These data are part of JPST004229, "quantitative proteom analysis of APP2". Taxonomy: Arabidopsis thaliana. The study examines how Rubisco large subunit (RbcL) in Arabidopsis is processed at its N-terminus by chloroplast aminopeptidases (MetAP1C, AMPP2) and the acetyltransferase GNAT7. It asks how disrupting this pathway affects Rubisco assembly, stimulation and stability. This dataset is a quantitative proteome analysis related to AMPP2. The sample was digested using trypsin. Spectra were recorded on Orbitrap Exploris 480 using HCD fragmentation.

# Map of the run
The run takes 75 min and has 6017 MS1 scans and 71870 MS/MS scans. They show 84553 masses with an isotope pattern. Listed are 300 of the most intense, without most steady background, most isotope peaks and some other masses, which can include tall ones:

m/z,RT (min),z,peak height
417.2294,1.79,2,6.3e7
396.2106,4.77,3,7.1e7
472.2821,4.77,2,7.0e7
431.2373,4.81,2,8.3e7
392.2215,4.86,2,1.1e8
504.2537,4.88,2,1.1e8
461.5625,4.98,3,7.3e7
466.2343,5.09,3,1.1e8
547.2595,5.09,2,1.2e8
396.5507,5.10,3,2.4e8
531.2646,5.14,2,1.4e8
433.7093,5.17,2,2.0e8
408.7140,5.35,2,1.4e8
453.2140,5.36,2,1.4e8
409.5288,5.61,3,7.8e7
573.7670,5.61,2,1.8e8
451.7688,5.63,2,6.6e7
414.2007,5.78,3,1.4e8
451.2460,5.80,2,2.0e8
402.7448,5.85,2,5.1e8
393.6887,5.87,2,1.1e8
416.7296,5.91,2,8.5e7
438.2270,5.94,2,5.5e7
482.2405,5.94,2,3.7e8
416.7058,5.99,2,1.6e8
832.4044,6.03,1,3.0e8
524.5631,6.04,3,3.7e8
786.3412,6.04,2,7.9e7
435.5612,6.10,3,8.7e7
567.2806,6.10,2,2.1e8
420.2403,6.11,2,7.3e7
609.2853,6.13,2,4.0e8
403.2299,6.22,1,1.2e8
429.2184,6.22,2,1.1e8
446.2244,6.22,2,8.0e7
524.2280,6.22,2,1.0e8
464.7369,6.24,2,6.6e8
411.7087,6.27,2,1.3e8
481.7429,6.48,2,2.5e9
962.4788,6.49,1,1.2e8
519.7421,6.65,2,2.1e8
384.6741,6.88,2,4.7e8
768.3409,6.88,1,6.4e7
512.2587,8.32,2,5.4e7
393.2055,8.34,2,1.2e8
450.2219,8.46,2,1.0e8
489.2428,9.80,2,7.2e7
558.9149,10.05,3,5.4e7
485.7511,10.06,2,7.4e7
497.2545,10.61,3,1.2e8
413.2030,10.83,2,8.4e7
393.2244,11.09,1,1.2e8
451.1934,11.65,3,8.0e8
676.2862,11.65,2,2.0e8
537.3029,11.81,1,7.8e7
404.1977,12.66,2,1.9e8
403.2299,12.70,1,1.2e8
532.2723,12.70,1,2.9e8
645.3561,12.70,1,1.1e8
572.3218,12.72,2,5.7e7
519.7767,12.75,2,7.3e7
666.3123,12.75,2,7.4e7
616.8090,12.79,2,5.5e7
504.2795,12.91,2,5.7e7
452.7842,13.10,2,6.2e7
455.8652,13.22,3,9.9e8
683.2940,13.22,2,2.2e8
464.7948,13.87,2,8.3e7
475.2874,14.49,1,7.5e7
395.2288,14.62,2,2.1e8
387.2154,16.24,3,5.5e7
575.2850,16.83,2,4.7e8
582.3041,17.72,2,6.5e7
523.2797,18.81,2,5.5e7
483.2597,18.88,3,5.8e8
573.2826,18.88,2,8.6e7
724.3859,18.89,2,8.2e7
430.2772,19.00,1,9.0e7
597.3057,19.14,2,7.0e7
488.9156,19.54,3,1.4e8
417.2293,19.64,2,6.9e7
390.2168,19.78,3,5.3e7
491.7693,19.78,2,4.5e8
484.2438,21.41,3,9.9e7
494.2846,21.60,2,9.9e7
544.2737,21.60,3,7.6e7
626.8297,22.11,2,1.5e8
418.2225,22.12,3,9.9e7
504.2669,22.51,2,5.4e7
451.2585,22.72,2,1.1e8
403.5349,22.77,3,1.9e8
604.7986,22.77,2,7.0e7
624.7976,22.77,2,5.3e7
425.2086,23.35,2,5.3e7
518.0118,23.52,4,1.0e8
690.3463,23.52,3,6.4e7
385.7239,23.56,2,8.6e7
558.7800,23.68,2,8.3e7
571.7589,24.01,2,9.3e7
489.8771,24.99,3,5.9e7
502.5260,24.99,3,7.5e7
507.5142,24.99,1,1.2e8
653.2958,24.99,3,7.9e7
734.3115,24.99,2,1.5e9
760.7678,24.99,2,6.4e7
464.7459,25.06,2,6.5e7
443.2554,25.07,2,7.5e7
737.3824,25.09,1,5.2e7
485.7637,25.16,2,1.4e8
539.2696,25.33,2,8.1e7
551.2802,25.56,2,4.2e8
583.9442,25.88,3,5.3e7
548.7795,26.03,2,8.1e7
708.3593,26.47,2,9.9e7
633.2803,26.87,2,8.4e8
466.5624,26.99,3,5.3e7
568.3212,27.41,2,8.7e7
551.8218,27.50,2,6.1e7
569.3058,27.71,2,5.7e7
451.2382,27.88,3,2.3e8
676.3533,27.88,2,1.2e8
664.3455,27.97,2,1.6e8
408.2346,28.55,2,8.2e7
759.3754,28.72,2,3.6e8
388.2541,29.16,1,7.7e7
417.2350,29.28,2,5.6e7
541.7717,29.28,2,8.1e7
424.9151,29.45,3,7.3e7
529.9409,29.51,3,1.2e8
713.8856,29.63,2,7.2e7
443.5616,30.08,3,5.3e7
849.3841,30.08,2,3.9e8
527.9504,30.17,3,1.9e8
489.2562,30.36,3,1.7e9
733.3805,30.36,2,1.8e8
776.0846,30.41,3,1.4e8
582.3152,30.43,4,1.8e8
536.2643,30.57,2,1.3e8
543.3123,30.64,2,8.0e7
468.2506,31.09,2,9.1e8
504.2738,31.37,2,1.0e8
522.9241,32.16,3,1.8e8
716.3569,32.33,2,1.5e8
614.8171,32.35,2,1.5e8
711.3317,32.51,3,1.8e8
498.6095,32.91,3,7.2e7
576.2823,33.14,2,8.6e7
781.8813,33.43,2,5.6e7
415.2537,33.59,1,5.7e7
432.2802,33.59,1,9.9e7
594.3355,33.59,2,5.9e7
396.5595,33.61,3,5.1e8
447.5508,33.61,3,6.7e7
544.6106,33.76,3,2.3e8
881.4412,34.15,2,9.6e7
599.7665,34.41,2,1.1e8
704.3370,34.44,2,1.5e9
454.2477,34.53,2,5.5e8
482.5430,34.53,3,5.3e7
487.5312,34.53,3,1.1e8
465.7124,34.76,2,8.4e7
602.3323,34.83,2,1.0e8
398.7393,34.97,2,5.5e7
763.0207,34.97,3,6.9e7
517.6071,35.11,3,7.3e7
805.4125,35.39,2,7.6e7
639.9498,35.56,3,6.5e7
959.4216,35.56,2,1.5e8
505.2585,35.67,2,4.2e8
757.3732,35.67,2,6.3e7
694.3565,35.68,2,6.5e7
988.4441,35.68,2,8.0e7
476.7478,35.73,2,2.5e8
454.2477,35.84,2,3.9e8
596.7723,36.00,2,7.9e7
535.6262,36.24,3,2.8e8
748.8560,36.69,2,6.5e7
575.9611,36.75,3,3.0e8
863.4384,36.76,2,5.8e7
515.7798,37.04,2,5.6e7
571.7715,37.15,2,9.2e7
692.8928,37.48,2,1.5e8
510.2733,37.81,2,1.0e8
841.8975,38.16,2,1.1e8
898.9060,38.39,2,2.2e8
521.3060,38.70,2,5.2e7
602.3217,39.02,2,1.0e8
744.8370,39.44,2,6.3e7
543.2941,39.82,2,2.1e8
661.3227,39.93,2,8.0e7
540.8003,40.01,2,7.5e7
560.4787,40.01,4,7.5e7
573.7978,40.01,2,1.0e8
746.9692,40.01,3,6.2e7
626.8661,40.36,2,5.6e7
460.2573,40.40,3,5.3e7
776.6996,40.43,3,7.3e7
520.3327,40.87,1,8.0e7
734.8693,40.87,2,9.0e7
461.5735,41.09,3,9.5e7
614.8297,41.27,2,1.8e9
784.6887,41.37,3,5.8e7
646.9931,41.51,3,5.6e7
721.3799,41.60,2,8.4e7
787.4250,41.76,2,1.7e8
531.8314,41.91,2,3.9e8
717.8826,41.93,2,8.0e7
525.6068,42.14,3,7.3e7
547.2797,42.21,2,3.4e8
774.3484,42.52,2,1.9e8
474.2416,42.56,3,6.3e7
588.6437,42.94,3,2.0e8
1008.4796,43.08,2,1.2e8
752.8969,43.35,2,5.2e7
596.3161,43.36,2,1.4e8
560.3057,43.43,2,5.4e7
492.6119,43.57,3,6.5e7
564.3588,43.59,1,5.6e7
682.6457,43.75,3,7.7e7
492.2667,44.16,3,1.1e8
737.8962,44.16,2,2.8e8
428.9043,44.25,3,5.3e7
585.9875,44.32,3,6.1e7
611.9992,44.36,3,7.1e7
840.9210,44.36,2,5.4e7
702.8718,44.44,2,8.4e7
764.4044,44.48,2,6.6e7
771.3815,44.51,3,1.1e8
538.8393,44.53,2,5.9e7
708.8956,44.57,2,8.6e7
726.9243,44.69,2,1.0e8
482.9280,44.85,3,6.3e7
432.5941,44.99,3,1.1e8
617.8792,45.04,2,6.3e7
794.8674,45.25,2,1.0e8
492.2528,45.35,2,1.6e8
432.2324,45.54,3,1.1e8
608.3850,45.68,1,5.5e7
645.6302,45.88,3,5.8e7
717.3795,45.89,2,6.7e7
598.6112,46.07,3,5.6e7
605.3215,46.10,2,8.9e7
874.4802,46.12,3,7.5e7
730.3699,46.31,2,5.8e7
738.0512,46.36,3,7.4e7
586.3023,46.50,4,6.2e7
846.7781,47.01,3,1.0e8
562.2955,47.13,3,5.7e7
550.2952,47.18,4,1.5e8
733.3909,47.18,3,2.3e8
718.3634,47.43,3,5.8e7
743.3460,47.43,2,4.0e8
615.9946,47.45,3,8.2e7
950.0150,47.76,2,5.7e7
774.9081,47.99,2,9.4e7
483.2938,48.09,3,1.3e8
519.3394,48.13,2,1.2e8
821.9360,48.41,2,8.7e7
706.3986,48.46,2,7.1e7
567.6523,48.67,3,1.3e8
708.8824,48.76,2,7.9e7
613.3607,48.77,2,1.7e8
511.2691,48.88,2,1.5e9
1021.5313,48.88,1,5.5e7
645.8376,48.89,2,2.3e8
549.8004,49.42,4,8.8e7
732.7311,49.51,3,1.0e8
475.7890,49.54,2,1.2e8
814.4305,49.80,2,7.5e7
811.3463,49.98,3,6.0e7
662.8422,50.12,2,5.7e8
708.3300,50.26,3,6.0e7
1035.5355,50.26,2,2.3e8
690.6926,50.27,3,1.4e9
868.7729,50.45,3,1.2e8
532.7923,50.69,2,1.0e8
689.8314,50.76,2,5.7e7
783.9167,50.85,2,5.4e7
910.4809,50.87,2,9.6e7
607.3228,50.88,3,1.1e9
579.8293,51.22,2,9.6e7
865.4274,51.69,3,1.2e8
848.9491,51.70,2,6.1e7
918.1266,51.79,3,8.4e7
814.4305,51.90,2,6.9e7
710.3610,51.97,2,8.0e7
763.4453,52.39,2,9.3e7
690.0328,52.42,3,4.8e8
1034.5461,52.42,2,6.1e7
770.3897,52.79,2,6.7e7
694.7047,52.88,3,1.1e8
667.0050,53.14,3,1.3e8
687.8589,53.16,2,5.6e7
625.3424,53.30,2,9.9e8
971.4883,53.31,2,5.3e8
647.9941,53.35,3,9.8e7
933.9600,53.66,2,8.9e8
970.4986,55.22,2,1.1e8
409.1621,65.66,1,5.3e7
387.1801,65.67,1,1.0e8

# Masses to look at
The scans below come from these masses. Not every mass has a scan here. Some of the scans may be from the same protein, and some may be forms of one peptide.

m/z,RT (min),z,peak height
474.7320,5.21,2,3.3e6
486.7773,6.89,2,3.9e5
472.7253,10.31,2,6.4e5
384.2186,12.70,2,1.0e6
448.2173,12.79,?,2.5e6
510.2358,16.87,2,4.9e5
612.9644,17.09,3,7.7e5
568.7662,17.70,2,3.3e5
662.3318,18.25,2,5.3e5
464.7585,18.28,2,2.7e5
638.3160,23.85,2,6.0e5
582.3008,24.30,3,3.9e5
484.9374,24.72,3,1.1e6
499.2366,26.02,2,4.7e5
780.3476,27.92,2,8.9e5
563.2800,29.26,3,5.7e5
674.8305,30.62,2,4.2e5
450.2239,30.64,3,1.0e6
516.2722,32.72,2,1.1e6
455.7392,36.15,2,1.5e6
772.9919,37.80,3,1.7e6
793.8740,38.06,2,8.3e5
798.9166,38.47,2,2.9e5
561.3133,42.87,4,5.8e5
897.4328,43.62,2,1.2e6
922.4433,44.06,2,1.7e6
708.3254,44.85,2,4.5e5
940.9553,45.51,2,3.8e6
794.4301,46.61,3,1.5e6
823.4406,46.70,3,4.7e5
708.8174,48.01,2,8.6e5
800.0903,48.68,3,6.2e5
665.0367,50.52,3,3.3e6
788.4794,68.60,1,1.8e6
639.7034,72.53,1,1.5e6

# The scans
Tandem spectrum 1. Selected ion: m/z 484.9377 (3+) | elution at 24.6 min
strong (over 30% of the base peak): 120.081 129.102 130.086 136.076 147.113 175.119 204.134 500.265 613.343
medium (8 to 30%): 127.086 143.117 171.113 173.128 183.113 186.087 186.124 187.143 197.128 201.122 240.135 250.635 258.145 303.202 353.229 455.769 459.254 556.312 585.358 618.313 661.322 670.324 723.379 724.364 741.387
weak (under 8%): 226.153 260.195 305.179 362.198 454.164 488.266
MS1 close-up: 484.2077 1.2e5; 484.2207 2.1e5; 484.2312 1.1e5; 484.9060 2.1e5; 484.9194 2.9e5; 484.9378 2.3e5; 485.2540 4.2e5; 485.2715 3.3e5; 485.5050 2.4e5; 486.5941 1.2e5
Proposed sequence: RPVM[Oxidation]IVQGPPGTGK
Certainty: 99%
From: P-loop containing nucleoside triphosphate hydrolases superfamily protein (MEE13.8, F4K1G7)
Assignments: 147.113 -> y1 +K, 204.134 -> y2 +G, 305.179 -> y3 +T, 362.198 -> y4 +G, 459.254 -> y5 +P, 556.312 -> y6 +P, 741.387 -> y8 +QG, 353.229 -> b3 +RPV, 500.265 -> b4 +M[Oxidation], 250.635 -> b4 2+, 613.343 -> b5 +I, 129.102 -> y1-H2O, 130.086 -> y1-NH3, 186.124 -> y2-H2O, 723.379 -> y8-H2O, 724.364 -> y8-NH3, 186.087 -> int QG, 197.128 -> int PV

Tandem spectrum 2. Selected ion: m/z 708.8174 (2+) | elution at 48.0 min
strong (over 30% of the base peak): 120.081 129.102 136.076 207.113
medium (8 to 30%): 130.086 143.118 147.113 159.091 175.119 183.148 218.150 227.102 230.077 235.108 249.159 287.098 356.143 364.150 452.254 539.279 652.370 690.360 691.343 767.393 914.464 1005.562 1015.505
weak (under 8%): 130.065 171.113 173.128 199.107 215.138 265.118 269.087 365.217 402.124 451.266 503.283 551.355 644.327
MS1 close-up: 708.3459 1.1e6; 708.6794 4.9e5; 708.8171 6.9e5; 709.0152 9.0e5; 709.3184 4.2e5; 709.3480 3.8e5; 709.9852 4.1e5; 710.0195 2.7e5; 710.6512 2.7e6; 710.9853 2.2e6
Proposed sequence: N[Deamidated]GNDTFDISSFAK
Certainty: 90%
Competing matches: NGN[Deamidated]DTFDISSFAK, probability 10%
Too few site-determining ions to place the modification firmly.
From: Methylthioribose-1-phosphate isomerase (At2g05830, Q9ZUG4)
Assignments (top candidate): 147.113 -> y1 +K, 218.150 -> y2 +A, 365.217 -> y3 +F, 452.254 -> y4 +S, 539.279 -> y5 +S, 652.370 -> y6 +I, 767.393 -> y7 +D, 914.464 -> y8 +F, 1015.505 -> y9 +T, 287.098 -> b3 +N[Deamidated]GN, 402.124 -> b4 +D, 129.102 -> y1-H2O, 130.086 -> y1-NH3, 269.087 -> b3-H2O, 364.150 -> int DTF, 120.081 -> immonium F

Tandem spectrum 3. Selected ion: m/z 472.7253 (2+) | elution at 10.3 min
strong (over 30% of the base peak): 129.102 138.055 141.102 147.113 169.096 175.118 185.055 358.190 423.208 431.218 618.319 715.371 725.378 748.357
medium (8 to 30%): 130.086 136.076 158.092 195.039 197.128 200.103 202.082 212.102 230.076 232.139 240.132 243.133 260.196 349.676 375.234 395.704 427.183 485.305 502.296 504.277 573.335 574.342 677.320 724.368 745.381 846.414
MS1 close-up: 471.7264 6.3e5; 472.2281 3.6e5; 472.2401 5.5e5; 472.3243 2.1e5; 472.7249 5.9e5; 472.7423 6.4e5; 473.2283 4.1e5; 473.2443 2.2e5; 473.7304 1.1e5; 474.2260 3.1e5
Proposed sequence: DNPNESLR
Certainty: 99%
From: Pyruvate decarboxylase 2 (PDC2, Q9FFT4)
Assignments: 175.118 -> y1 +R, 375.234 -> y3 +SL, 504.277 -> y4 +E, 618.319 -> y5 +N, 715.371 -> y6 +P, 358.190 -> y6 2+, 230.076 -> b2 +DN, 158.092 -> y1-NH3, 349.676 -> y6-NH3 2+, 202.082 -> a2

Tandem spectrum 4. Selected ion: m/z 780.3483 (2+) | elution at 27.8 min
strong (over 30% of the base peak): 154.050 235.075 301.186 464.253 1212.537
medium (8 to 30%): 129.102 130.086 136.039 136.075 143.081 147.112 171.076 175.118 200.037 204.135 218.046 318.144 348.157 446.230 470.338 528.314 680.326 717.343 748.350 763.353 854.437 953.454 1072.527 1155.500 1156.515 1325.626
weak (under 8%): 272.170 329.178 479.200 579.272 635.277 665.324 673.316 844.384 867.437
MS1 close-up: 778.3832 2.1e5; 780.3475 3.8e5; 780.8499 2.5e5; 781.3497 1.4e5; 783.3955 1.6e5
Proposed sequence: SM[Oxidation]LGSDSSVTDYPGK
Certainty: 99%
From: Phosphoglycerate mutase-like protein 1 (At5g64460, Q9FGF0)
Assignments: 147.112 -> y1 +K, 204.135 -> y2 +G, 301.186 -> y3 +P, 464.253 -> y4 +Y, 579.272 -> y5 +D, 680.326 -> y6 +T, 953.454 -> y9 +SSV, 1155.500 -> y11 +SD, 1212.537 -> y12 +G, 1325.626 -> y13 +L, 235.075 -> b2 +SM[Oxidation], 348.157 -> b3 +L, 129.102 -> y1-H2O, 130.086 -> y1-NH3, 171.076 -> b2-CH4SO, 748.350 -> p-CH4SO 2+, 318.144 -> int YPG, 136.075 -> immonium Y

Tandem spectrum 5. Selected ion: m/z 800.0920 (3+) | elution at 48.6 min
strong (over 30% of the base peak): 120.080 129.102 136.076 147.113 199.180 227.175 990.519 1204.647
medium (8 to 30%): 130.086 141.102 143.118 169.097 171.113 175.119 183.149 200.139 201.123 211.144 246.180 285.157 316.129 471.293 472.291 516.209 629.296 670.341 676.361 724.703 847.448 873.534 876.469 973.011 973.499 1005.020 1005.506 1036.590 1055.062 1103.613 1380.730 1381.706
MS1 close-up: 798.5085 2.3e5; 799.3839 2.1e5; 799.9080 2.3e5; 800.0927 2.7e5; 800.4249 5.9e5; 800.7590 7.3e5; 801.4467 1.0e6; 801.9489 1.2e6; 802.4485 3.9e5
Proposed sequence: LIYPAM[Oxidation]EALSQEYGDKLTIVK
Certainty: 90%
From: Thioredoxin X, chloroplastic (ATHX, Q8LD49)
Assignments: 147.113 -> y1 +K, 246.180 -> y2 +V, 873.534 -> y8, 1036.590 -> y9 +Y, 1380.730 -> y12 +SQE, 847.448 -> y15 2+ +EAL, 1005.020 -> y18 2+ +PAM[Oxidation], 670.341 -> y18 3+, 227.175 -> b2 +LI, 129.102 -> y1-H2O, 130.086 -> y1-NH3, 973.011 -> y18-CH4SO 2+, 199.180 -> a2, 141.102 -> int PA-CO, 169.097 -> int PA, 201.123 -> int LS, 316.129 -> int PAM[Oxidation], 516.209 -> int PAM[Oxidation]EA, 629.296 -> int PAM[Oxidation]EAL, 136.076 -> immonium Y

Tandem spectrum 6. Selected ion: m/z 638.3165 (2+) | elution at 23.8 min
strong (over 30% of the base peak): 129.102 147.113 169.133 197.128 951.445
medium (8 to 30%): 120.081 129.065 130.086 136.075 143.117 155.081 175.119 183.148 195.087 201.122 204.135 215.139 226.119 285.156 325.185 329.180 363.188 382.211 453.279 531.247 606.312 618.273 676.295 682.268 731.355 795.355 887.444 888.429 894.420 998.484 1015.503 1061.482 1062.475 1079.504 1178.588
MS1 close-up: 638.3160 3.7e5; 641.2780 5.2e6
Proposed sequence: PVQGVLGM[Oxidation]DSEK
Certainty: 99%
From: P-loop containing nucleoside triphosphate hydrolases superfamily protein (MEE13.8, F4K1G7)
Assignments: 147.113 -> y1 +K, 363.188 -> y3 +SE, 682.268 -> y6 +GM[Oxidation]D, 795.355 -> y7 +L, 894.420 -> y8 +V, 951.445 -> y9 +G, 1079.504 -> y10 +Q, 1178.588 -> y11 +V, 197.128 -> b2 +PV, 325.185 -> b3 +Q, 382.211 -> b4 +G, 129.102 -> y1-H2O, 130.086 -> y1-NH3, 618.273 -> y6-CH4SO, 731.355 -> y7-CH4SO, 887.444 -> y9-CH4SO, 1015.503 -> y10-CH4SO, 1061.482 -> y10-H2O, 1062.475 -> y10-NH3, 531.247 -> y10-H2O 2+, 169.133 -> a2, 285.156 -> int VQG

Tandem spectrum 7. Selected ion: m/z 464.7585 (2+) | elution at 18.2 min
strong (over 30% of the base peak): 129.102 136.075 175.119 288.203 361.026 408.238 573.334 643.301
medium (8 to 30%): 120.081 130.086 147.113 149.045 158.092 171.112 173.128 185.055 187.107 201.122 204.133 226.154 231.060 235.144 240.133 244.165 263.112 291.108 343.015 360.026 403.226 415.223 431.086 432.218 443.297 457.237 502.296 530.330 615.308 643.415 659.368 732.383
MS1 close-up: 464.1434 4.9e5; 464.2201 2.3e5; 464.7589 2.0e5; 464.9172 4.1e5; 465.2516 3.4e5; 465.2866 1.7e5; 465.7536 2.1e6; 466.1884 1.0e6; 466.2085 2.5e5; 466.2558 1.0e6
Proposed sequence: VPADLAASGK
Certainty: 90%
From: Cytochrome b561 and DOMON domain-containing protein At4g12980 (At4g12980, Q9SV71)
Assignments: 147.113 -> y1 +K, 204.133 -> y2 +G, 732.383 -> y8, 415.223 -> y9 2+ +P, 129.102 -> y1-H2O, 130.086 -> y1-NH3, 187.107 -> y2-NH3

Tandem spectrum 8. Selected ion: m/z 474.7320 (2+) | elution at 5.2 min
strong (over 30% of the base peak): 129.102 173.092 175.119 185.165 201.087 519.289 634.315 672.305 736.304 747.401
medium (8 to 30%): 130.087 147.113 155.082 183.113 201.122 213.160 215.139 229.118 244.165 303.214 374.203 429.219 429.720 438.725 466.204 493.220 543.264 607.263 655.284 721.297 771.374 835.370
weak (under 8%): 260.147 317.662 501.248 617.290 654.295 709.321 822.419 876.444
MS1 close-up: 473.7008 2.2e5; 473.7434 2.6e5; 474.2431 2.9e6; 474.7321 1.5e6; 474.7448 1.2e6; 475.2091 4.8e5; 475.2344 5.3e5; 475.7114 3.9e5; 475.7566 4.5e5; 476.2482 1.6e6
Proposed sequence: LVENGNM[Oxidation]R
Certainty: 99%
From: Protein HHL1, chloroplastic (HHL1, Q8LDL0)
Assignments: 175.119 -> y1 +R, 493.220 -> y4 +GNM[Oxidation], 607.263 -> y5 +N, 736.304 -> y6 +E, 835.370 -> y7 +V, 213.160 -> b2 +LV, 429.219 -> y4-CH4SO, 543.264 -> y5-CH4SO, 672.305 -> y6-CH4SO, 771.374 -> y7-CH4SO, 185.165 -> a2

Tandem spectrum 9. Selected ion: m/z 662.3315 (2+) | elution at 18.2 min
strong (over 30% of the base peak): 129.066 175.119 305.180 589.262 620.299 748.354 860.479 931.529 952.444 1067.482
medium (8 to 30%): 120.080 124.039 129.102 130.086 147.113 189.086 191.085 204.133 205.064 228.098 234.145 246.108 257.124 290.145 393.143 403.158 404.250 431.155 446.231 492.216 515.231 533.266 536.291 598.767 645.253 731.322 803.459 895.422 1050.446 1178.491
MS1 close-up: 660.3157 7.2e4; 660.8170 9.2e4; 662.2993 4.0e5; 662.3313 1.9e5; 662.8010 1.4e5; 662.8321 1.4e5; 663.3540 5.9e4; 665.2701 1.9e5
Proposed sequence: STGM[Oxidation]AGSQALVASK
Certainty: 99%
From: Cytochrome b561 and DOMON domain-containing protein At4g12980 (At4g12980, Q9SV71)
Assignments: 147.113 -> y1 +K, 234.145 -> y2 +S, 305.180 -> y3 +A, 404.250 -> y4 +V, 803.459 -> y8, 860.479 -> y9 +G, 931.529 -> y10 +A, 189.086 -> b2 +ST, 246.108 -> b3 +G, 393.143 -> b4 +M[Oxidation], 129.102 -> y1-H2O, 130.086 -> y1-NH3, 228.098 -> b3-H2O
Looks chimeric with: GAQNGFQSSGVDR, charge 2, m/z 661.81; its peaks: 129.066 -> b2, 175.119 -> y1, 257.124 -> b3, 290.145 -> y2, 533.266 -> y5, 620.299 -> y6, 748.354 -> y7, 895.422 -> y8, 952.444 -> y9

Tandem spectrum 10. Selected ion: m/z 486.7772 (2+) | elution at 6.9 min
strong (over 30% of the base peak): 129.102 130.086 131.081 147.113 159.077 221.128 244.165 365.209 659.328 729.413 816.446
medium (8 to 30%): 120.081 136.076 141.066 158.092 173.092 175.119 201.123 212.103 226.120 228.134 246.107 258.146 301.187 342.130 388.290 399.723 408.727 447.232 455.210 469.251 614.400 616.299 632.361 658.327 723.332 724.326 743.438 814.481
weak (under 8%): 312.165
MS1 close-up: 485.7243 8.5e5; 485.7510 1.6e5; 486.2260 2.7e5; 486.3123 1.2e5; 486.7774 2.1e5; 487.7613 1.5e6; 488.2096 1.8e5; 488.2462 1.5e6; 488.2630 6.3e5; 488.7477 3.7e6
Proposed sequence: GTAELRPTK
Certainty: 98%
From: 16 kDa phloem protein 1 (PP16-1, Q9M2T2)
Assignments: 147.113 -> y1 +K, 614.400 -> y5, 743.438 -> y6 +E, 814.481 -> y7 +A, 159.077 -> b2 +GT, 129.102 -> y1-H2O, 130.086 -> y1-NH3, 141.066 -> b2-H2O, 212.103 -> b3-H2O, 131.081 -> a2

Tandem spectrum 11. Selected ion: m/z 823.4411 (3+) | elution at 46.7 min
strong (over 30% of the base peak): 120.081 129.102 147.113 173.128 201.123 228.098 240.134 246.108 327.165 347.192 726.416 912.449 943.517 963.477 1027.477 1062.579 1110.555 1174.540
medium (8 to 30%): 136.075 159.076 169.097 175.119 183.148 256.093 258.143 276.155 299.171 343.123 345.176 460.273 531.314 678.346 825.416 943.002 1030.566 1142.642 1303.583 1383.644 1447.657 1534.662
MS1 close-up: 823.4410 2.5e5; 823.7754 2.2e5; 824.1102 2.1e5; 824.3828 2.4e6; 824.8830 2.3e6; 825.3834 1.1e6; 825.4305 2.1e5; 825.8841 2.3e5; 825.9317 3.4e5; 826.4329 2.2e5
Proposed sequence: SASVPAAPAM[Oxidation]EGLKPAISLSENALK
Certainty: 90%
From: Iron-sulfur assembly protein IscA, chloroplastic (ISCA, Q9XIK3)
Assignments: 147.113 -> y1 +K, 1142.642 -> y11, 943.002 -> y18 2+, 1062.579 -> y21 2+ +PAA, 159.076 -> b2 +SA, 246.108 -> b3 +S, 345.176 -> b4 +V, 129.102 -> y1-H2O, 1030.566 -> y21-CH4SO 2+, 228.098 -> b3-H2O, 327.165 -> b4-H2O, 240.134 -> int PAA, 299.171 -> int NAL
Looks chimeric with: LSGSEFDSFM[Oxidation]AIAEK, charge 2, m/z 824.38; its peaks: 201.123 -> b2, 258.143 -> b3, 276.155 -> y2, 347.192 -> y3, 460.273 -> y4, 531.314 -> y5, 678.346 -> y6, 825.416 -> y7, 912.449 -> y8, 1027.477 -> y9, 1174.540 -> y10, 1303.583 -> y11, 1534.662 -> y14

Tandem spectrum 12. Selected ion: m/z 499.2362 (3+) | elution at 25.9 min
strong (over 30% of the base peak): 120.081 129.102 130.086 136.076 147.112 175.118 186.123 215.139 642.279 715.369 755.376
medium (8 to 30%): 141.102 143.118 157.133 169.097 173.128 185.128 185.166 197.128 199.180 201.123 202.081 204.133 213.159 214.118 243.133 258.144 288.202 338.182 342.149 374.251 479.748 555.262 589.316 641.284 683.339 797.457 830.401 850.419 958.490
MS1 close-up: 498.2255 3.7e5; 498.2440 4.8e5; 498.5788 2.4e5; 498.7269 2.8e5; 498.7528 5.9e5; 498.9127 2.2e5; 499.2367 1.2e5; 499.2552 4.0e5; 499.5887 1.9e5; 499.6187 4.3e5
Proposed sequence: not identified

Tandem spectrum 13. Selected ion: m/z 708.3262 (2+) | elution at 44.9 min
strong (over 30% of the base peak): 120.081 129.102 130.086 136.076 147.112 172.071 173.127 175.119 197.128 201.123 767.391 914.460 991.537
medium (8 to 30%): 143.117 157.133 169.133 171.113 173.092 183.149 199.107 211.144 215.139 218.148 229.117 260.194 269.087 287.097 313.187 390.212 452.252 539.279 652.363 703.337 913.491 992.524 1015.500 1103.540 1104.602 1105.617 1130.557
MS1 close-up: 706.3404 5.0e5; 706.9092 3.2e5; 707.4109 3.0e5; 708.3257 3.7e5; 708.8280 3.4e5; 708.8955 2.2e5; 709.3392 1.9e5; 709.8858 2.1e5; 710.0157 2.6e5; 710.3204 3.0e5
Relative to scan 2, the neutral mass is about 0.98 Da lighter. The peaks in common include scan 2's y1, y2, y4, y5, y6, y7, y8 and y9.
Proposed sequence: NGNDTFDISSFAK
Certainty: 99%
From: Methylthioribose-1-phosphate isomerase (At2g05830, Q9ZUG4)
Assignments: 147.112 -> y1 +K, 218.148 -> y2 +A, 452.252 -> y4 +SF, 539.279 -> y5 +S, 652.363 -> y6 +I, 767.391 -> y7 +D, 914.460 -> y8 +F, 1015.500 -> y9 +T, 172.071 -> b2 +NG, 129.102 -> y1-H2O, 130.086 -> y1-NH3, 201.123 -> y2-NH3, 269.087 -> b3-NH3, 287.097 -> int GND, 120.081 -> immonium F

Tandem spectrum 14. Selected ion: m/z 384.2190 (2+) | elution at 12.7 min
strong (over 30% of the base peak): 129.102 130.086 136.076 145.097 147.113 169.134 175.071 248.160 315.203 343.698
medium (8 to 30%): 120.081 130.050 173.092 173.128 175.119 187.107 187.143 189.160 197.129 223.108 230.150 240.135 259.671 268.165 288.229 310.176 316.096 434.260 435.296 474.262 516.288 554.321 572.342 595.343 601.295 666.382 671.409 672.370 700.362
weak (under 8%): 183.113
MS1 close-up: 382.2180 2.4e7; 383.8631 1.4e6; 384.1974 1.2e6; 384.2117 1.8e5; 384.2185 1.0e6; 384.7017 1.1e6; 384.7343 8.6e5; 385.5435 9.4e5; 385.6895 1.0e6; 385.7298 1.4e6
Proposed sequence: TASFITK
Certainty: 60%
Competing matches: TAATIYK, probability 10%
More than one peptide fits the precursor and some of the fragments.
Assignments (top candidate): 147.113 -> y1 +K, 248.160 -> y2 +T, 595.343 -> y5 +SFI, 666.382 -> y6 +A, 173.092 -> b2 +TA, 129.102 -> y1-H2O, 130.086 -> y1-NH3, 230.150 -> y2-H2O, 145.097 -> a2, 120.081 -> immonium F

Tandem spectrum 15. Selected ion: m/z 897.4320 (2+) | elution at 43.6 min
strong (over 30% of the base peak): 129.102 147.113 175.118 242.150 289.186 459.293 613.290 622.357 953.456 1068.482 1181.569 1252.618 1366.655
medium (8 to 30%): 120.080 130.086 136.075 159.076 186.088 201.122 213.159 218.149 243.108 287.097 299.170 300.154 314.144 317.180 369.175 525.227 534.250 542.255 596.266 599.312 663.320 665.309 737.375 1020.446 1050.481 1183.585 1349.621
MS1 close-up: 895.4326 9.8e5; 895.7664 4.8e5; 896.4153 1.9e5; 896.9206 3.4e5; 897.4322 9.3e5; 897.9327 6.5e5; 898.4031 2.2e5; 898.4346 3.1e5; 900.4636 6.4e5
Proposed sequence: ADLQNAIDSEDYGLAAK
Certainty: 99%
From: Clp protease adapter protein ClpF, chloroplastic (CLPF, Q67Y99)
Assignments: 147.113 -> y1 +K, 218.149 -> y2 +A, 289.186 -> y3 +A, 459.293 -> y5 +GL, 622.357 -> y6 +Y, 737.375 -> y7 +D, 953.456 -> y9 +SE, 1068.482 -> y10 +D, 1181.569 -> y11 +I, 1252.618 -> y12 +A, 1366.655 -> y13 +N, 300.154 -> b3 +ADL, 542.255 -> b5 +QN, 613.290 -> b6 +A, 129.102 -> y1-H2O, 130.086 -> y1-NH3, 201.122 -> y2-NH3, 1050.481 -> y10-H2O, 1349.621 -> y13-NH3, 525.227 -> b5-NH3, 596.266 -> b6-NH3, 159.076 -> a2, 186.088 -> int NA, 242.150 -> int LQ, 243.108 -> int QN, 299.170 -> int NAI, 314.144 -> int QNA, 136.075 -> immonium Y

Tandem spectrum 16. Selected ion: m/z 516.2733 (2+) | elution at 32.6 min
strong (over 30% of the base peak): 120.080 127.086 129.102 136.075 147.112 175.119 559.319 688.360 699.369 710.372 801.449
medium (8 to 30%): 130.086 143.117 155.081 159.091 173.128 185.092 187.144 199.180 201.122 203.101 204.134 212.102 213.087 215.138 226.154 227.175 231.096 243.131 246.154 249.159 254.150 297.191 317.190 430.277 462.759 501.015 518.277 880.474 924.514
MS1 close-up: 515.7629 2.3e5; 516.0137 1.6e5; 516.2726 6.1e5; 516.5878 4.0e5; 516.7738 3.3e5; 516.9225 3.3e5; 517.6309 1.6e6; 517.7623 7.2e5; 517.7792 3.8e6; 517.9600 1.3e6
Proposed sequence: ETIEELAAR
Certainty: 99%
From: Phosphoglycerate mutase-like protein 1 (At5g64460, Q9FGF0)
Assignments: 175.119 -> y1 +R, 246.154 -> y2 +A, 317.190 -> y3 +A, 430.277 -> y4 +L, 559.319 -> y5 +E, 688.360 -> y6 +E, 801.449 -> y7 +I, 231.096 -> b2 +ET, 213.087 -> b2-H2O, 203.101 -> a2

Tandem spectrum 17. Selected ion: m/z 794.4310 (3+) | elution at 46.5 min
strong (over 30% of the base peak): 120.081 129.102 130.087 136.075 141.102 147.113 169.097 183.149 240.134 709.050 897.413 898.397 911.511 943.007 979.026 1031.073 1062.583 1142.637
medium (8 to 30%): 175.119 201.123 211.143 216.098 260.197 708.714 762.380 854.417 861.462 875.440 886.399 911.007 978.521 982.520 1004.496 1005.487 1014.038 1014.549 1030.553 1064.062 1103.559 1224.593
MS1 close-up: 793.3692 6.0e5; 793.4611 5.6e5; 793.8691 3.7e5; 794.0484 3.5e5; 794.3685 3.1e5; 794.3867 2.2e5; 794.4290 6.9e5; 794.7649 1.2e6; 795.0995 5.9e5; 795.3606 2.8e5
Against scan 11, the neutral mass is about 87.03 Da lighter. The peaks in common include scan 11's y1, y11, y18 2+ and y21 2+.
Proposed sequence: ASVPAAPAM[Oxidation]EGLKPAISLSENALK
Certainty: 90%
From: Iron-sulfur assembly protein IscA, chloroplastic (ISCA, Q9XIK3)
Assignments: 147.113 -> y1 +K, 260.197 -> y2 +L, 861.462 -> y8, 1142.637 -> y11 +PAI, 943.007 -> y18 2+, 978.521 -> y19 2+ +A, 1014.038 -> y20 2+ +A, 1062.583 -> y21 2+ +P, 708.714 -> y21 3+, 129.102 -> y1-H2O, 130.087 -> y1-NH3, 911.007 -> y18-CH4SO 2+, 240.134 -> b3-H2O, 709.050 -> y21 3+ 13C, 911.511 -> y18-CH4SO 2+ 13C, 979.026 -> y19 2+ 13C

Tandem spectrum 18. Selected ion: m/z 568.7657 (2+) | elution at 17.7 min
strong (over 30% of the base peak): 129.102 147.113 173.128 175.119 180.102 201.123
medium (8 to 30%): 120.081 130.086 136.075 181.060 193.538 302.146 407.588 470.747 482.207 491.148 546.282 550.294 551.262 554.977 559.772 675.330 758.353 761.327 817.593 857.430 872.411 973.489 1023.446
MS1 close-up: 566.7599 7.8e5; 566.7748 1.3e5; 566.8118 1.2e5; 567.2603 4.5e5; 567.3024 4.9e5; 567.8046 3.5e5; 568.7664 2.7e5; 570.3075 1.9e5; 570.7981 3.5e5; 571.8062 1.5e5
Proposed sequence: LSNM[Oxidation]EELER
Certainty: 99%
From: Probable inactive ATP-dependent zinc metalloprotease FTSHI 4, chloroplastic (FTSHI4, F4KF14)
Assignments: 175.119 -> y1 +R, 546.282 -> y4 +ELE, 675.330 -> y5 +E, 1023.446 -> y8 +SNM[Oxidation], 201.123 -> b2 +LS, 872.411 -> y7-CH4SO, 173.128 -> a2

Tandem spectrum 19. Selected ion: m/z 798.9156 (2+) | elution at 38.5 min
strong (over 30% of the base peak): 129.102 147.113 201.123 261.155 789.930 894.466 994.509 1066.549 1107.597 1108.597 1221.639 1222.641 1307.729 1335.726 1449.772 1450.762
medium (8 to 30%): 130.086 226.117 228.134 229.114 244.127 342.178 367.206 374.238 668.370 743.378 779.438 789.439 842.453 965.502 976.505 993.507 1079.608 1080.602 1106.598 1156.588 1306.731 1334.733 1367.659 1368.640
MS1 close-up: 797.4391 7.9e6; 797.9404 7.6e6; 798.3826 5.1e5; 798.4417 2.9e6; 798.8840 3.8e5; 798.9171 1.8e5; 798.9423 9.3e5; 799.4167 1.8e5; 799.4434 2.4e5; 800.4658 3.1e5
Proposed sequence: VNQVWQVGPGVSNGR
Certainty: 85%
From: Cytochrome b561 and DOMON domain-containing protein At4g12980 (At4g12980, Q9SV71)
Assignments: 743.378 -> y8, 842.453 -> y9 +V, 1156.588 -> y11 +WQ, 342.178 -> b3 +VNQ
Looks chimeric with: VEDGETADTFIVSGR, charge 2, m/z 798.38; its peaks: 779.438 -> y7, 894.466 -> y8, 965.502 -> y9, 1066.549 -> y10

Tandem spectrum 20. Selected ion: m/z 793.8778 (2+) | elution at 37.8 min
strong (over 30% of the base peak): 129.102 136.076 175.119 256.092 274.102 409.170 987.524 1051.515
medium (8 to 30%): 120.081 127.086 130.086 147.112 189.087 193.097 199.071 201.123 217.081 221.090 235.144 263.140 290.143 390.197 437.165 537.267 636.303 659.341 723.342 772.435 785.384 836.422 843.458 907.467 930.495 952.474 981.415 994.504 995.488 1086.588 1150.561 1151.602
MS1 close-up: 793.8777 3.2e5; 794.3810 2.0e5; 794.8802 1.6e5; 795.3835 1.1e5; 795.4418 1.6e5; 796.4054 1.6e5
Proposed sequence: DTGYVGSALSSNM[Oxidation]IR
Certainty: 99%
From: Selenium-binding protein 2 (SBP2, Q93WN0)
Assignments: 175.119 -> y1 +R, 636.303 -> y5, 723.342 -> y6 +S, 836.422 -> y7 +L, 907.467 -> y8 +A, 994.504 -> y9 +S, 1051.515 -> y10 +G, 217.081 -> b2 +DT, 274.102 -> b3 +G, 437.165 -> b4 +Y, 659.341 -> y6-CH4SO, 843.458 -> y8-CH4SO, 930.495 -> y9-CH4SO, 987.524 -> y10-CH4SO, 1086.588 -> y11-CH4SO, 199.071 -> b2-H2O, 256.092 -> b3-H2O, 189.087 -> a2, 409.170 -> a4, 193.097 -> int GY-CO, 201.123 -> int LS, 221.090 -> int GY, 235.144 -> int YV-CO, 263.140 -> int YV, 136.076 -> immonium Y

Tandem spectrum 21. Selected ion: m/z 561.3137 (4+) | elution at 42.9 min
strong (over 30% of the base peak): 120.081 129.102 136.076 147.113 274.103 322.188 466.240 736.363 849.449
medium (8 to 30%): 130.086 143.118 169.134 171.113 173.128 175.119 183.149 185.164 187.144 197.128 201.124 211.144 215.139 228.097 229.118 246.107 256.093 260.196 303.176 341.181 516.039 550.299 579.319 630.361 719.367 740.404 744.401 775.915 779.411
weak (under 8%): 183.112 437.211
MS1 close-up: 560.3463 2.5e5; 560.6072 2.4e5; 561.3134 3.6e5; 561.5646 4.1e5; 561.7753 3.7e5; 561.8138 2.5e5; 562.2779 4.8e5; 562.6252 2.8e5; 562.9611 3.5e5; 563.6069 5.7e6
Proposed sequence: IPQKPVRPVDEYGALIYAGR
Certainty: 90%
From: Probable inactive ATP-dependent zinc metalloprotease FTSHI 4, chloroplastic (FTSHI4, F4KF14)
Assignments: 175.119 -> y1 +R, 303.176 -> y3 +AG, 466.240 -> y4 +Y, 579.319 -> y5 +I, 211.144 -> b2 +IP, 630.361 -> b11 2+, 740.404 -> b13 2+ +YG, 775.915 -> b14 2+ +A, 183.149 -> a2, 136.076 -> immonium Y
Looks chimeric with: DGTIGELDFR, charge 2, m/z 561.77; its peaks: 274.103 -> b3, 322.188 -> y2, 437.211 -> y3, 550.299 -> y4, 736.363 -> y6, 849.449 -> y7

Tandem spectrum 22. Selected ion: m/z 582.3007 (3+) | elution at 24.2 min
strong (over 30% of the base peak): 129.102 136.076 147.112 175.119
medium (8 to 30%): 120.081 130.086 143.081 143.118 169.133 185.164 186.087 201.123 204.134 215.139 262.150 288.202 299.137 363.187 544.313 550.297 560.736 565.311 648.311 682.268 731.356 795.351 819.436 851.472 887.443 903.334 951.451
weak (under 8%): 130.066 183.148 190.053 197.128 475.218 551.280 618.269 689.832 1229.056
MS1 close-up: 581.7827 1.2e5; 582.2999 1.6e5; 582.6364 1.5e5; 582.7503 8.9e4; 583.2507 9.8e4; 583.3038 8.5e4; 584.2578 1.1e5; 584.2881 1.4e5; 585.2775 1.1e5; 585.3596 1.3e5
Relative to scan 6, the neutral mass is about 469.26 Da heavier. The peaks in common include scan 6's y1, y3, y6, y7 and y9. Shifted by that mass: that scan's b4 to 851.472 (b9 here).
Proposed sequence: AAQAKPVQGVLGM[Oxidation]DSEK
Certainty: 90%
From: P-loop containing nucleoside triphosphate hydrolases superfamily protein (MEE13.8, F4K1G7)
Assignments: 147.112 -> y1 +K, 363.187 -> y3 +SE, 682.268 -> y6 +GM[Oxidation]D, 795.351 -> y7 +L, 951.451 -> y9 +GV, 143.081 -> b2 +AA, 851.472 -> b9, 129.102 -> y1-H2O, 130.086 -> y1-NH3, 130.066 -> y2-NH3 2+, 618.269 -> y6-CH4SO, 731.356 -> y7-CH4SO, 887.443 -> y9-CH4SO, 550.297 -> b6-NH3

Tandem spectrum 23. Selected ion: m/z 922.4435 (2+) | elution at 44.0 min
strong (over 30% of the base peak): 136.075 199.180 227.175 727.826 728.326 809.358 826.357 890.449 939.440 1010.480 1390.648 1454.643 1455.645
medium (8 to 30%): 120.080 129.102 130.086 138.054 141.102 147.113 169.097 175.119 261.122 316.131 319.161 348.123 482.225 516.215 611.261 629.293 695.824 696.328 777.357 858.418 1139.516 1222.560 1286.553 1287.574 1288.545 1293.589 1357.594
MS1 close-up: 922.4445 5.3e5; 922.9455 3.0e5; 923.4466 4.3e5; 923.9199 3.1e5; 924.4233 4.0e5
Against scan 5, the neutral mass is about 554.38 Da lighter. The peaks in common include scan 5's b2 and y1. Shifted by that mass, divided by the ion's charge: scan 5's y8 to 319.161 (y3 here), y12 to 826.357 (y7 here), y18 2+ to 727.826 (y13 2+ here).
Proposed sequence: LIYPAM[Oxidation]EALSQEYGDK
Certainty: 99%
From: Thioredoxin X, chloroplastic (ATHX, Q8LD49)
Assignments: 147.113 -> y1 +K, 319.161 -> y3 +GD, 482.225 -> y4 +Y, 611.261 -> y5 +E, 826.357 -> y7 +SQ, 939.440 -> y8 +L, 1010.480 -> y9 +A, 1139.516 -> y10 +E, 1286.553 -> y11 +M[Oxidation], 1357.594 -> y12 +A, 1454.643 -> y13 +P, 727.826 -> y13 2+, 809.358 -> y14 2+ +Y, 227.175 -> b2 +LI, 129.102 -> y1-H2O, 130.086 -> y1-NH3, 1222.560 -> y11-CH4SO, 1293.589 -> y12-CH4SO, 1390.648 -> y13-CH4SO, 695.824 -> y13-CH4SO 2+, 777.357 -> y14-CH4SO 2+, 199.180 -> a2, 141.102 -> int PA-CO, 169.097 -> int PA, 261.122 -> int YP, 316.131 -> int PAM[Oxidation], 348.123 -> int AM[Oxidation]E, 516.215 -> int PAM[Oxidation]EA, 629.293 -> int PAM[Oxidation]EAL, 136.075 -> immonium Y, 696.328 -> y13-CH4SO 2+ 13C, 728.326 -> y13 2+ 13C, 1455.645 -> y13 13C

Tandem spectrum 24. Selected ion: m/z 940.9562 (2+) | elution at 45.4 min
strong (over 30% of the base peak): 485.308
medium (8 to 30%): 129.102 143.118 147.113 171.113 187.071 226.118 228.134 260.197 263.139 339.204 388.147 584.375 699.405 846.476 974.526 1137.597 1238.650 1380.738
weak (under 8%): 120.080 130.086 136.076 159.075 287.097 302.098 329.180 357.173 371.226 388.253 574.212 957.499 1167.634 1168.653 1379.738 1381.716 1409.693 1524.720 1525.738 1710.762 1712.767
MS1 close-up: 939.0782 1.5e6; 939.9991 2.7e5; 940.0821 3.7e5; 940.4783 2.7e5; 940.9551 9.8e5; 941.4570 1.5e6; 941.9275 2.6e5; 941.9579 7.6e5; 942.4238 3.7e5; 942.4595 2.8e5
Proposed sequence: AVGEDGNTYQFDVPQIK
Certainty: 99%
From: Selenium-binding protein 2 (SBP2, Q93WN0)
Assignments: 147.113 -> y1 +K, 260.197 -> y2 +I, 388.253 -> y3 +Q, 485.308 -> y4 +P, 584.375 -> y5 +V, 699.405 -> y6 +D, 846.476 -> y7 +F, 974.526 -> y8 +Q, 1137.597 -> y9 +Y, 1238.650 -> y10 +T, 1409.693 -> y12 +GN, 1524.720 -> y13 +D, 171.113 -> b2 +AV, 228.134 -> b3 +G, 357.173 -> b4 +E, 129.102 -> y1-H2O, 130.086 -> y1-NH3, 371.226 -> y3-NH3, 957.499 -> y8-NH3, 143.118 -> a2, 329.180 -> a4, 159.075 -> int GE-CO, 187.071 -> int GE, 226.118 -> int PQ, 287.097 -> int DGN, 302.098 -> int GED, 339.204 -> int PQI, 388.147 -> int DGNT, 120.080 -> immonium F, 136.076 -> immonium Y

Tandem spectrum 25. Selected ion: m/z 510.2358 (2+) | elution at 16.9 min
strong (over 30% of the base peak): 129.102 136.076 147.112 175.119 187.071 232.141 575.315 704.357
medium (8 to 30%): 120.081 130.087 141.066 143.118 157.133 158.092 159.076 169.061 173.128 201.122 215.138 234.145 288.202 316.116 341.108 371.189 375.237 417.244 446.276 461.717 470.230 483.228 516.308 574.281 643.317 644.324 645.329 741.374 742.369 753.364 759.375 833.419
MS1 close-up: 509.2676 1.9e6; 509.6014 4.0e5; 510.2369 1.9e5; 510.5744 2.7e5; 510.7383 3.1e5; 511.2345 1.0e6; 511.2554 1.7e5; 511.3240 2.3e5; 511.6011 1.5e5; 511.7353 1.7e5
Proposed sequence: [Acetyl]-SGEEEATVR
Certainty: 99%
From: Sm-like protein LSM3B (LSM3B, Q9C6K5)
Assignments: 175.119 -> y1 +R, 375.237 -> y3 +TV, 446.276 -> y4 +A, 575.315 -> y5 +E, 704.357 -> y6 +E, 187.071 -> b2 +[Acetyl]-SG, 316.116 -> b3 +E, 158.092 -> y1-NH3, 169.061 -> b2-H2O, 159.076 -> a2

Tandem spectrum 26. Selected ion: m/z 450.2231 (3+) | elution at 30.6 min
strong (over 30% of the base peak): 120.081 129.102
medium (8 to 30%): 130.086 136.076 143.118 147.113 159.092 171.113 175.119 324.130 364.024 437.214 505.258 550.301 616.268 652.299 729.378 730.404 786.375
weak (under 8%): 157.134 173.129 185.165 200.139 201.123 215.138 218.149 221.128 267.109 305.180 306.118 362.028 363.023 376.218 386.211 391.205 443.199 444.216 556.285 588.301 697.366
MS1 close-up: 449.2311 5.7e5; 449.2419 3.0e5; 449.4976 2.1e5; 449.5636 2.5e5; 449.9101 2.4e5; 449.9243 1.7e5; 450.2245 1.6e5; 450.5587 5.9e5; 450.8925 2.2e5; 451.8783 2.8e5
Proposed sequence: EHGLIFM[Oxidation]EASAK
Certainty: 99%
From: Ras-related protein RABB1c (RABB1C, P92963) (or a close relative)
Assignments: 147.113 -> y1 +K, 218.149 -> y2 +A, 305.180 -> y3 +S, 376.218 -> y4 +A, 505.258 -> y5 +E, 652.299 -> y6 +M[Oxidation], 267.109 -> b2 +EH, 324.130 -> b3 +G, 437.214 -> b4 +L, 550.301 -> b5 +I, 697.366 -> b6 +F, 129.102 -> y1-H2O, 130.086 -> y1-NH3, 200.139 -> y2-H2O, 201.123 -> y2-NH3, 588.301 -> y6-CH4SO, 306.118 -> b3-H2O, 444.216 -> p-H2O 3+, 143.118 -> int GL-CO, 171.113 -> int GL, 120.081 -> immonium F

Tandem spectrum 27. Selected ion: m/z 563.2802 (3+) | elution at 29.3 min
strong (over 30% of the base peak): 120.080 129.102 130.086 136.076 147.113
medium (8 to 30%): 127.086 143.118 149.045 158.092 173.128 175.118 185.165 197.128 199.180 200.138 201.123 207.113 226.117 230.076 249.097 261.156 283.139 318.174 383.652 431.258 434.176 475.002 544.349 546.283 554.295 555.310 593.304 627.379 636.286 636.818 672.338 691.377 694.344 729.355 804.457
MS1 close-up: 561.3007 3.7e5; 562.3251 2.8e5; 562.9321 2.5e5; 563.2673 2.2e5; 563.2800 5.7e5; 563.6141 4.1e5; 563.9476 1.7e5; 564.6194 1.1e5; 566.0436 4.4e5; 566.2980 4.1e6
Proposed sequence: QHANANM[Oxidation]TIM[Oxidation]LIGNK
Certainty: 99%
From: Ras-related protein RABB1c (RABB1C, P92963)
Assignments: 147.113 -> y1 +K, 261.156 -> y2 +N, 318.174 -> y3 +G, 431.258 -> y4 +I, 544.349 -> y5 +L, 691.377 -> y6 +M[Oxidation], 804.457 -> y7 +I, 636.286 -> b6, 129.102 -> y1-H2O, 130.086 -> y1-NH3, 627.379 -> y6-CH4SO, 249.097 -> b2-NH3, 434.176 -> b4-NH3, 383.652 -> b7-NH3 2+

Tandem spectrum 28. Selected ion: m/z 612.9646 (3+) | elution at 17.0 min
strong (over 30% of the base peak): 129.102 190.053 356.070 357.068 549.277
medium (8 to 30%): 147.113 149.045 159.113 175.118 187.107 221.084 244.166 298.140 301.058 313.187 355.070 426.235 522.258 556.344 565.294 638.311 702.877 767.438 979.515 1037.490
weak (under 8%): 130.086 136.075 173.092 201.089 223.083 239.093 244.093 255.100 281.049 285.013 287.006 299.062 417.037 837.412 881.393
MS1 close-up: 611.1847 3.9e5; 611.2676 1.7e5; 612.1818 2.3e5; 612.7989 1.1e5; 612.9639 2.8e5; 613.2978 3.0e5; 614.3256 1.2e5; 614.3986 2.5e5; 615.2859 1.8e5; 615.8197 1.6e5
Proposed sequence: [Acetyl]-M[Oxidation]ENPAEKPDPNPSKPK
Certainty: 90%
From: Outer membrane OMP85 family protein (C24_LOCUS21258, A0A5S9Y1Z2)
Assignments: 147.113 -> y1 +K, 244.166 -> y2 +P, 556.344 -> y5 +PSK, 767.438 -> y7 +PN, 979.515 -> y9 +PD, 702.877 -> y13 2+, 190.053 -> b1 +[Acetyl]-M[Oxidation], 129.102 -> y1-H2O, 130.086 -> y1-NH3, 255.100 -> b2-CH4SO, 298.140 -> int PAE, 313.187 -> int PSK, 426.235 -> int PAEK, 638.311 -> int PAEKPD

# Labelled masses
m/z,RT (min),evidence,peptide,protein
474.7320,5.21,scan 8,LVENGNM[Oxidation]R,HHL1
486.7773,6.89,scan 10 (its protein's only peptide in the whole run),GTAELRPTK,PP16-1 (rests on one peptide)
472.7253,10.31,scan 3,DNPNESLR,PDC2
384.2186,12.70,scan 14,TASFITK (uncertain),-
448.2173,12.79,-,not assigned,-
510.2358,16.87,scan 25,[Acetyl]-SGEEEATVR,LSM3B
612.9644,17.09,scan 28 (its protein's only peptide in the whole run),[Acetyl]-M[Oxidation]ENPAEKPDPNPSKPK,Outer membrane OMP85 family protein (A0A5S9Y1Z2) (rests on one peptide)
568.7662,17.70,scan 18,LSNM[Oxidation]EELER,FTSHI4
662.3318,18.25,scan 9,STGM[Oxidation]AGSQALVASK,At4g12980
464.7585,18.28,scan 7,VPADLAASGK,At4g12980
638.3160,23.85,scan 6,PVQGVLGM[Oxidation]DSEK,MEE13.8
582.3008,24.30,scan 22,AAQAKPVQGVLGM[Oxidation]DSEK,MEE13.8
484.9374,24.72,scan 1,RPVM[Oxidation]IVQGPPGTGK,MEE13.8
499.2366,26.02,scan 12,not assigned,-
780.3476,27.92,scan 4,SM[Oxidation]LGSDSSVTDYPGK,At5g64460
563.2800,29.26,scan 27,QHANANM[Oxidation]TIM[Oxidation]LIGNK,RABB1C
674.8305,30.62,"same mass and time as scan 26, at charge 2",EHGLIFM[Oxidation]EASAK,RABB1C (or a close relative)
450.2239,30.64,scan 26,EHGLIFM[Oxidation]EASAK,RABB1C (or a close relative)
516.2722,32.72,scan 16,ETIEELAAR,At5g64460
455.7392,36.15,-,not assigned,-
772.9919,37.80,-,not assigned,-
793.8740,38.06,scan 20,DTGYVGSALSSNM[Oxidation]IR,SBP2
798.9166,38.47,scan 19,VNQVWQVGPGVSNGR,At4g12980
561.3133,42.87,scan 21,IPQKPVRPVDEYGALIYAGR,FTSHI4
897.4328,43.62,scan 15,ADLQNAIDSEDYGLAAK,CLPF
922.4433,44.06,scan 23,LIYPAM[Oxidation]EALSQEYGDK,ATHX
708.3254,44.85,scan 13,NGNDTFDISSFAK,At2g05830
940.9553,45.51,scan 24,AVGEDGNTYQFDVPQIK,SBP2
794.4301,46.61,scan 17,ASVPAAPAM[Oxidation]EGLKPAISLSENALK,ISCA
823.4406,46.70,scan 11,SASVPAAPAM[Oxidation]EGLKPAISLSENALK,ISCA
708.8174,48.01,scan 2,N[Deamidated]GNDTFDISSFAK (site uncertain),At2g05830
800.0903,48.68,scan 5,LIYPAM[Oxidation]EALSQEYGDKLTIVK,ATHX
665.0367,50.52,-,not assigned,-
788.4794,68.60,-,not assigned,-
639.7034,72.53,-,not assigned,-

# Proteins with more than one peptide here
- Scans 1, 6 and 22: 3 peptides of P-loop containing nucleoside triphosphate hydrolases superfamily protein (MEE13.8, F4K1G7). These scans cover residues 240-256 and 503-516 of its 961 residues.
- Scans 4 and 16: 2 peptides of Phosphoglycerate mutase-like protein 1 (At5g64460, Q9FGF0). These scans cover residues 177-185 and 247-261 of its 282 residues.
- Scans 5 and 23: 2 peptides of Thioredoxin X, chloroplastic (ATHX, Q8LD49). These scans cover residues 104-124 of its 182 residues.
- Scans 7, 9 and 19: 3 peptides of Cytochrome b561 and DOMON domain-containing protein At4g12980 (At4g12980, Q9SV71). These scans cover residues 87-100 and 152-176 of its 394 residues.
- Scans 11 and 17: 2 peptides of Iron-sulfur assembly protein IscA, chloroplastic (ISCA, Q9XIK3). These scans cover residues 56-80 of its 180 residues.
- Scans 18 and 21: 2 peptides of Probable inactive ATP-dependent zinc metalloprotease FTSHI 4, chloroplastic (FTSHI4, F4KF14). These scans cover residues 100-108 and 758-777 of its 855 residues.
- Scans 20 and 24: 2 peptides of Selenium-binding protein 2 (SBP2, Q93WN0). These scans cover residues 277-291 and 378-394 of its 487 residues.
- Scans 26 and 27: 2 peptides of Ras-related protein RABB1c (RABB1C, P92963). These scans cover residues 106-120 and 140-151 of its 211 residues. 1 of the peptides could also come from a close relative.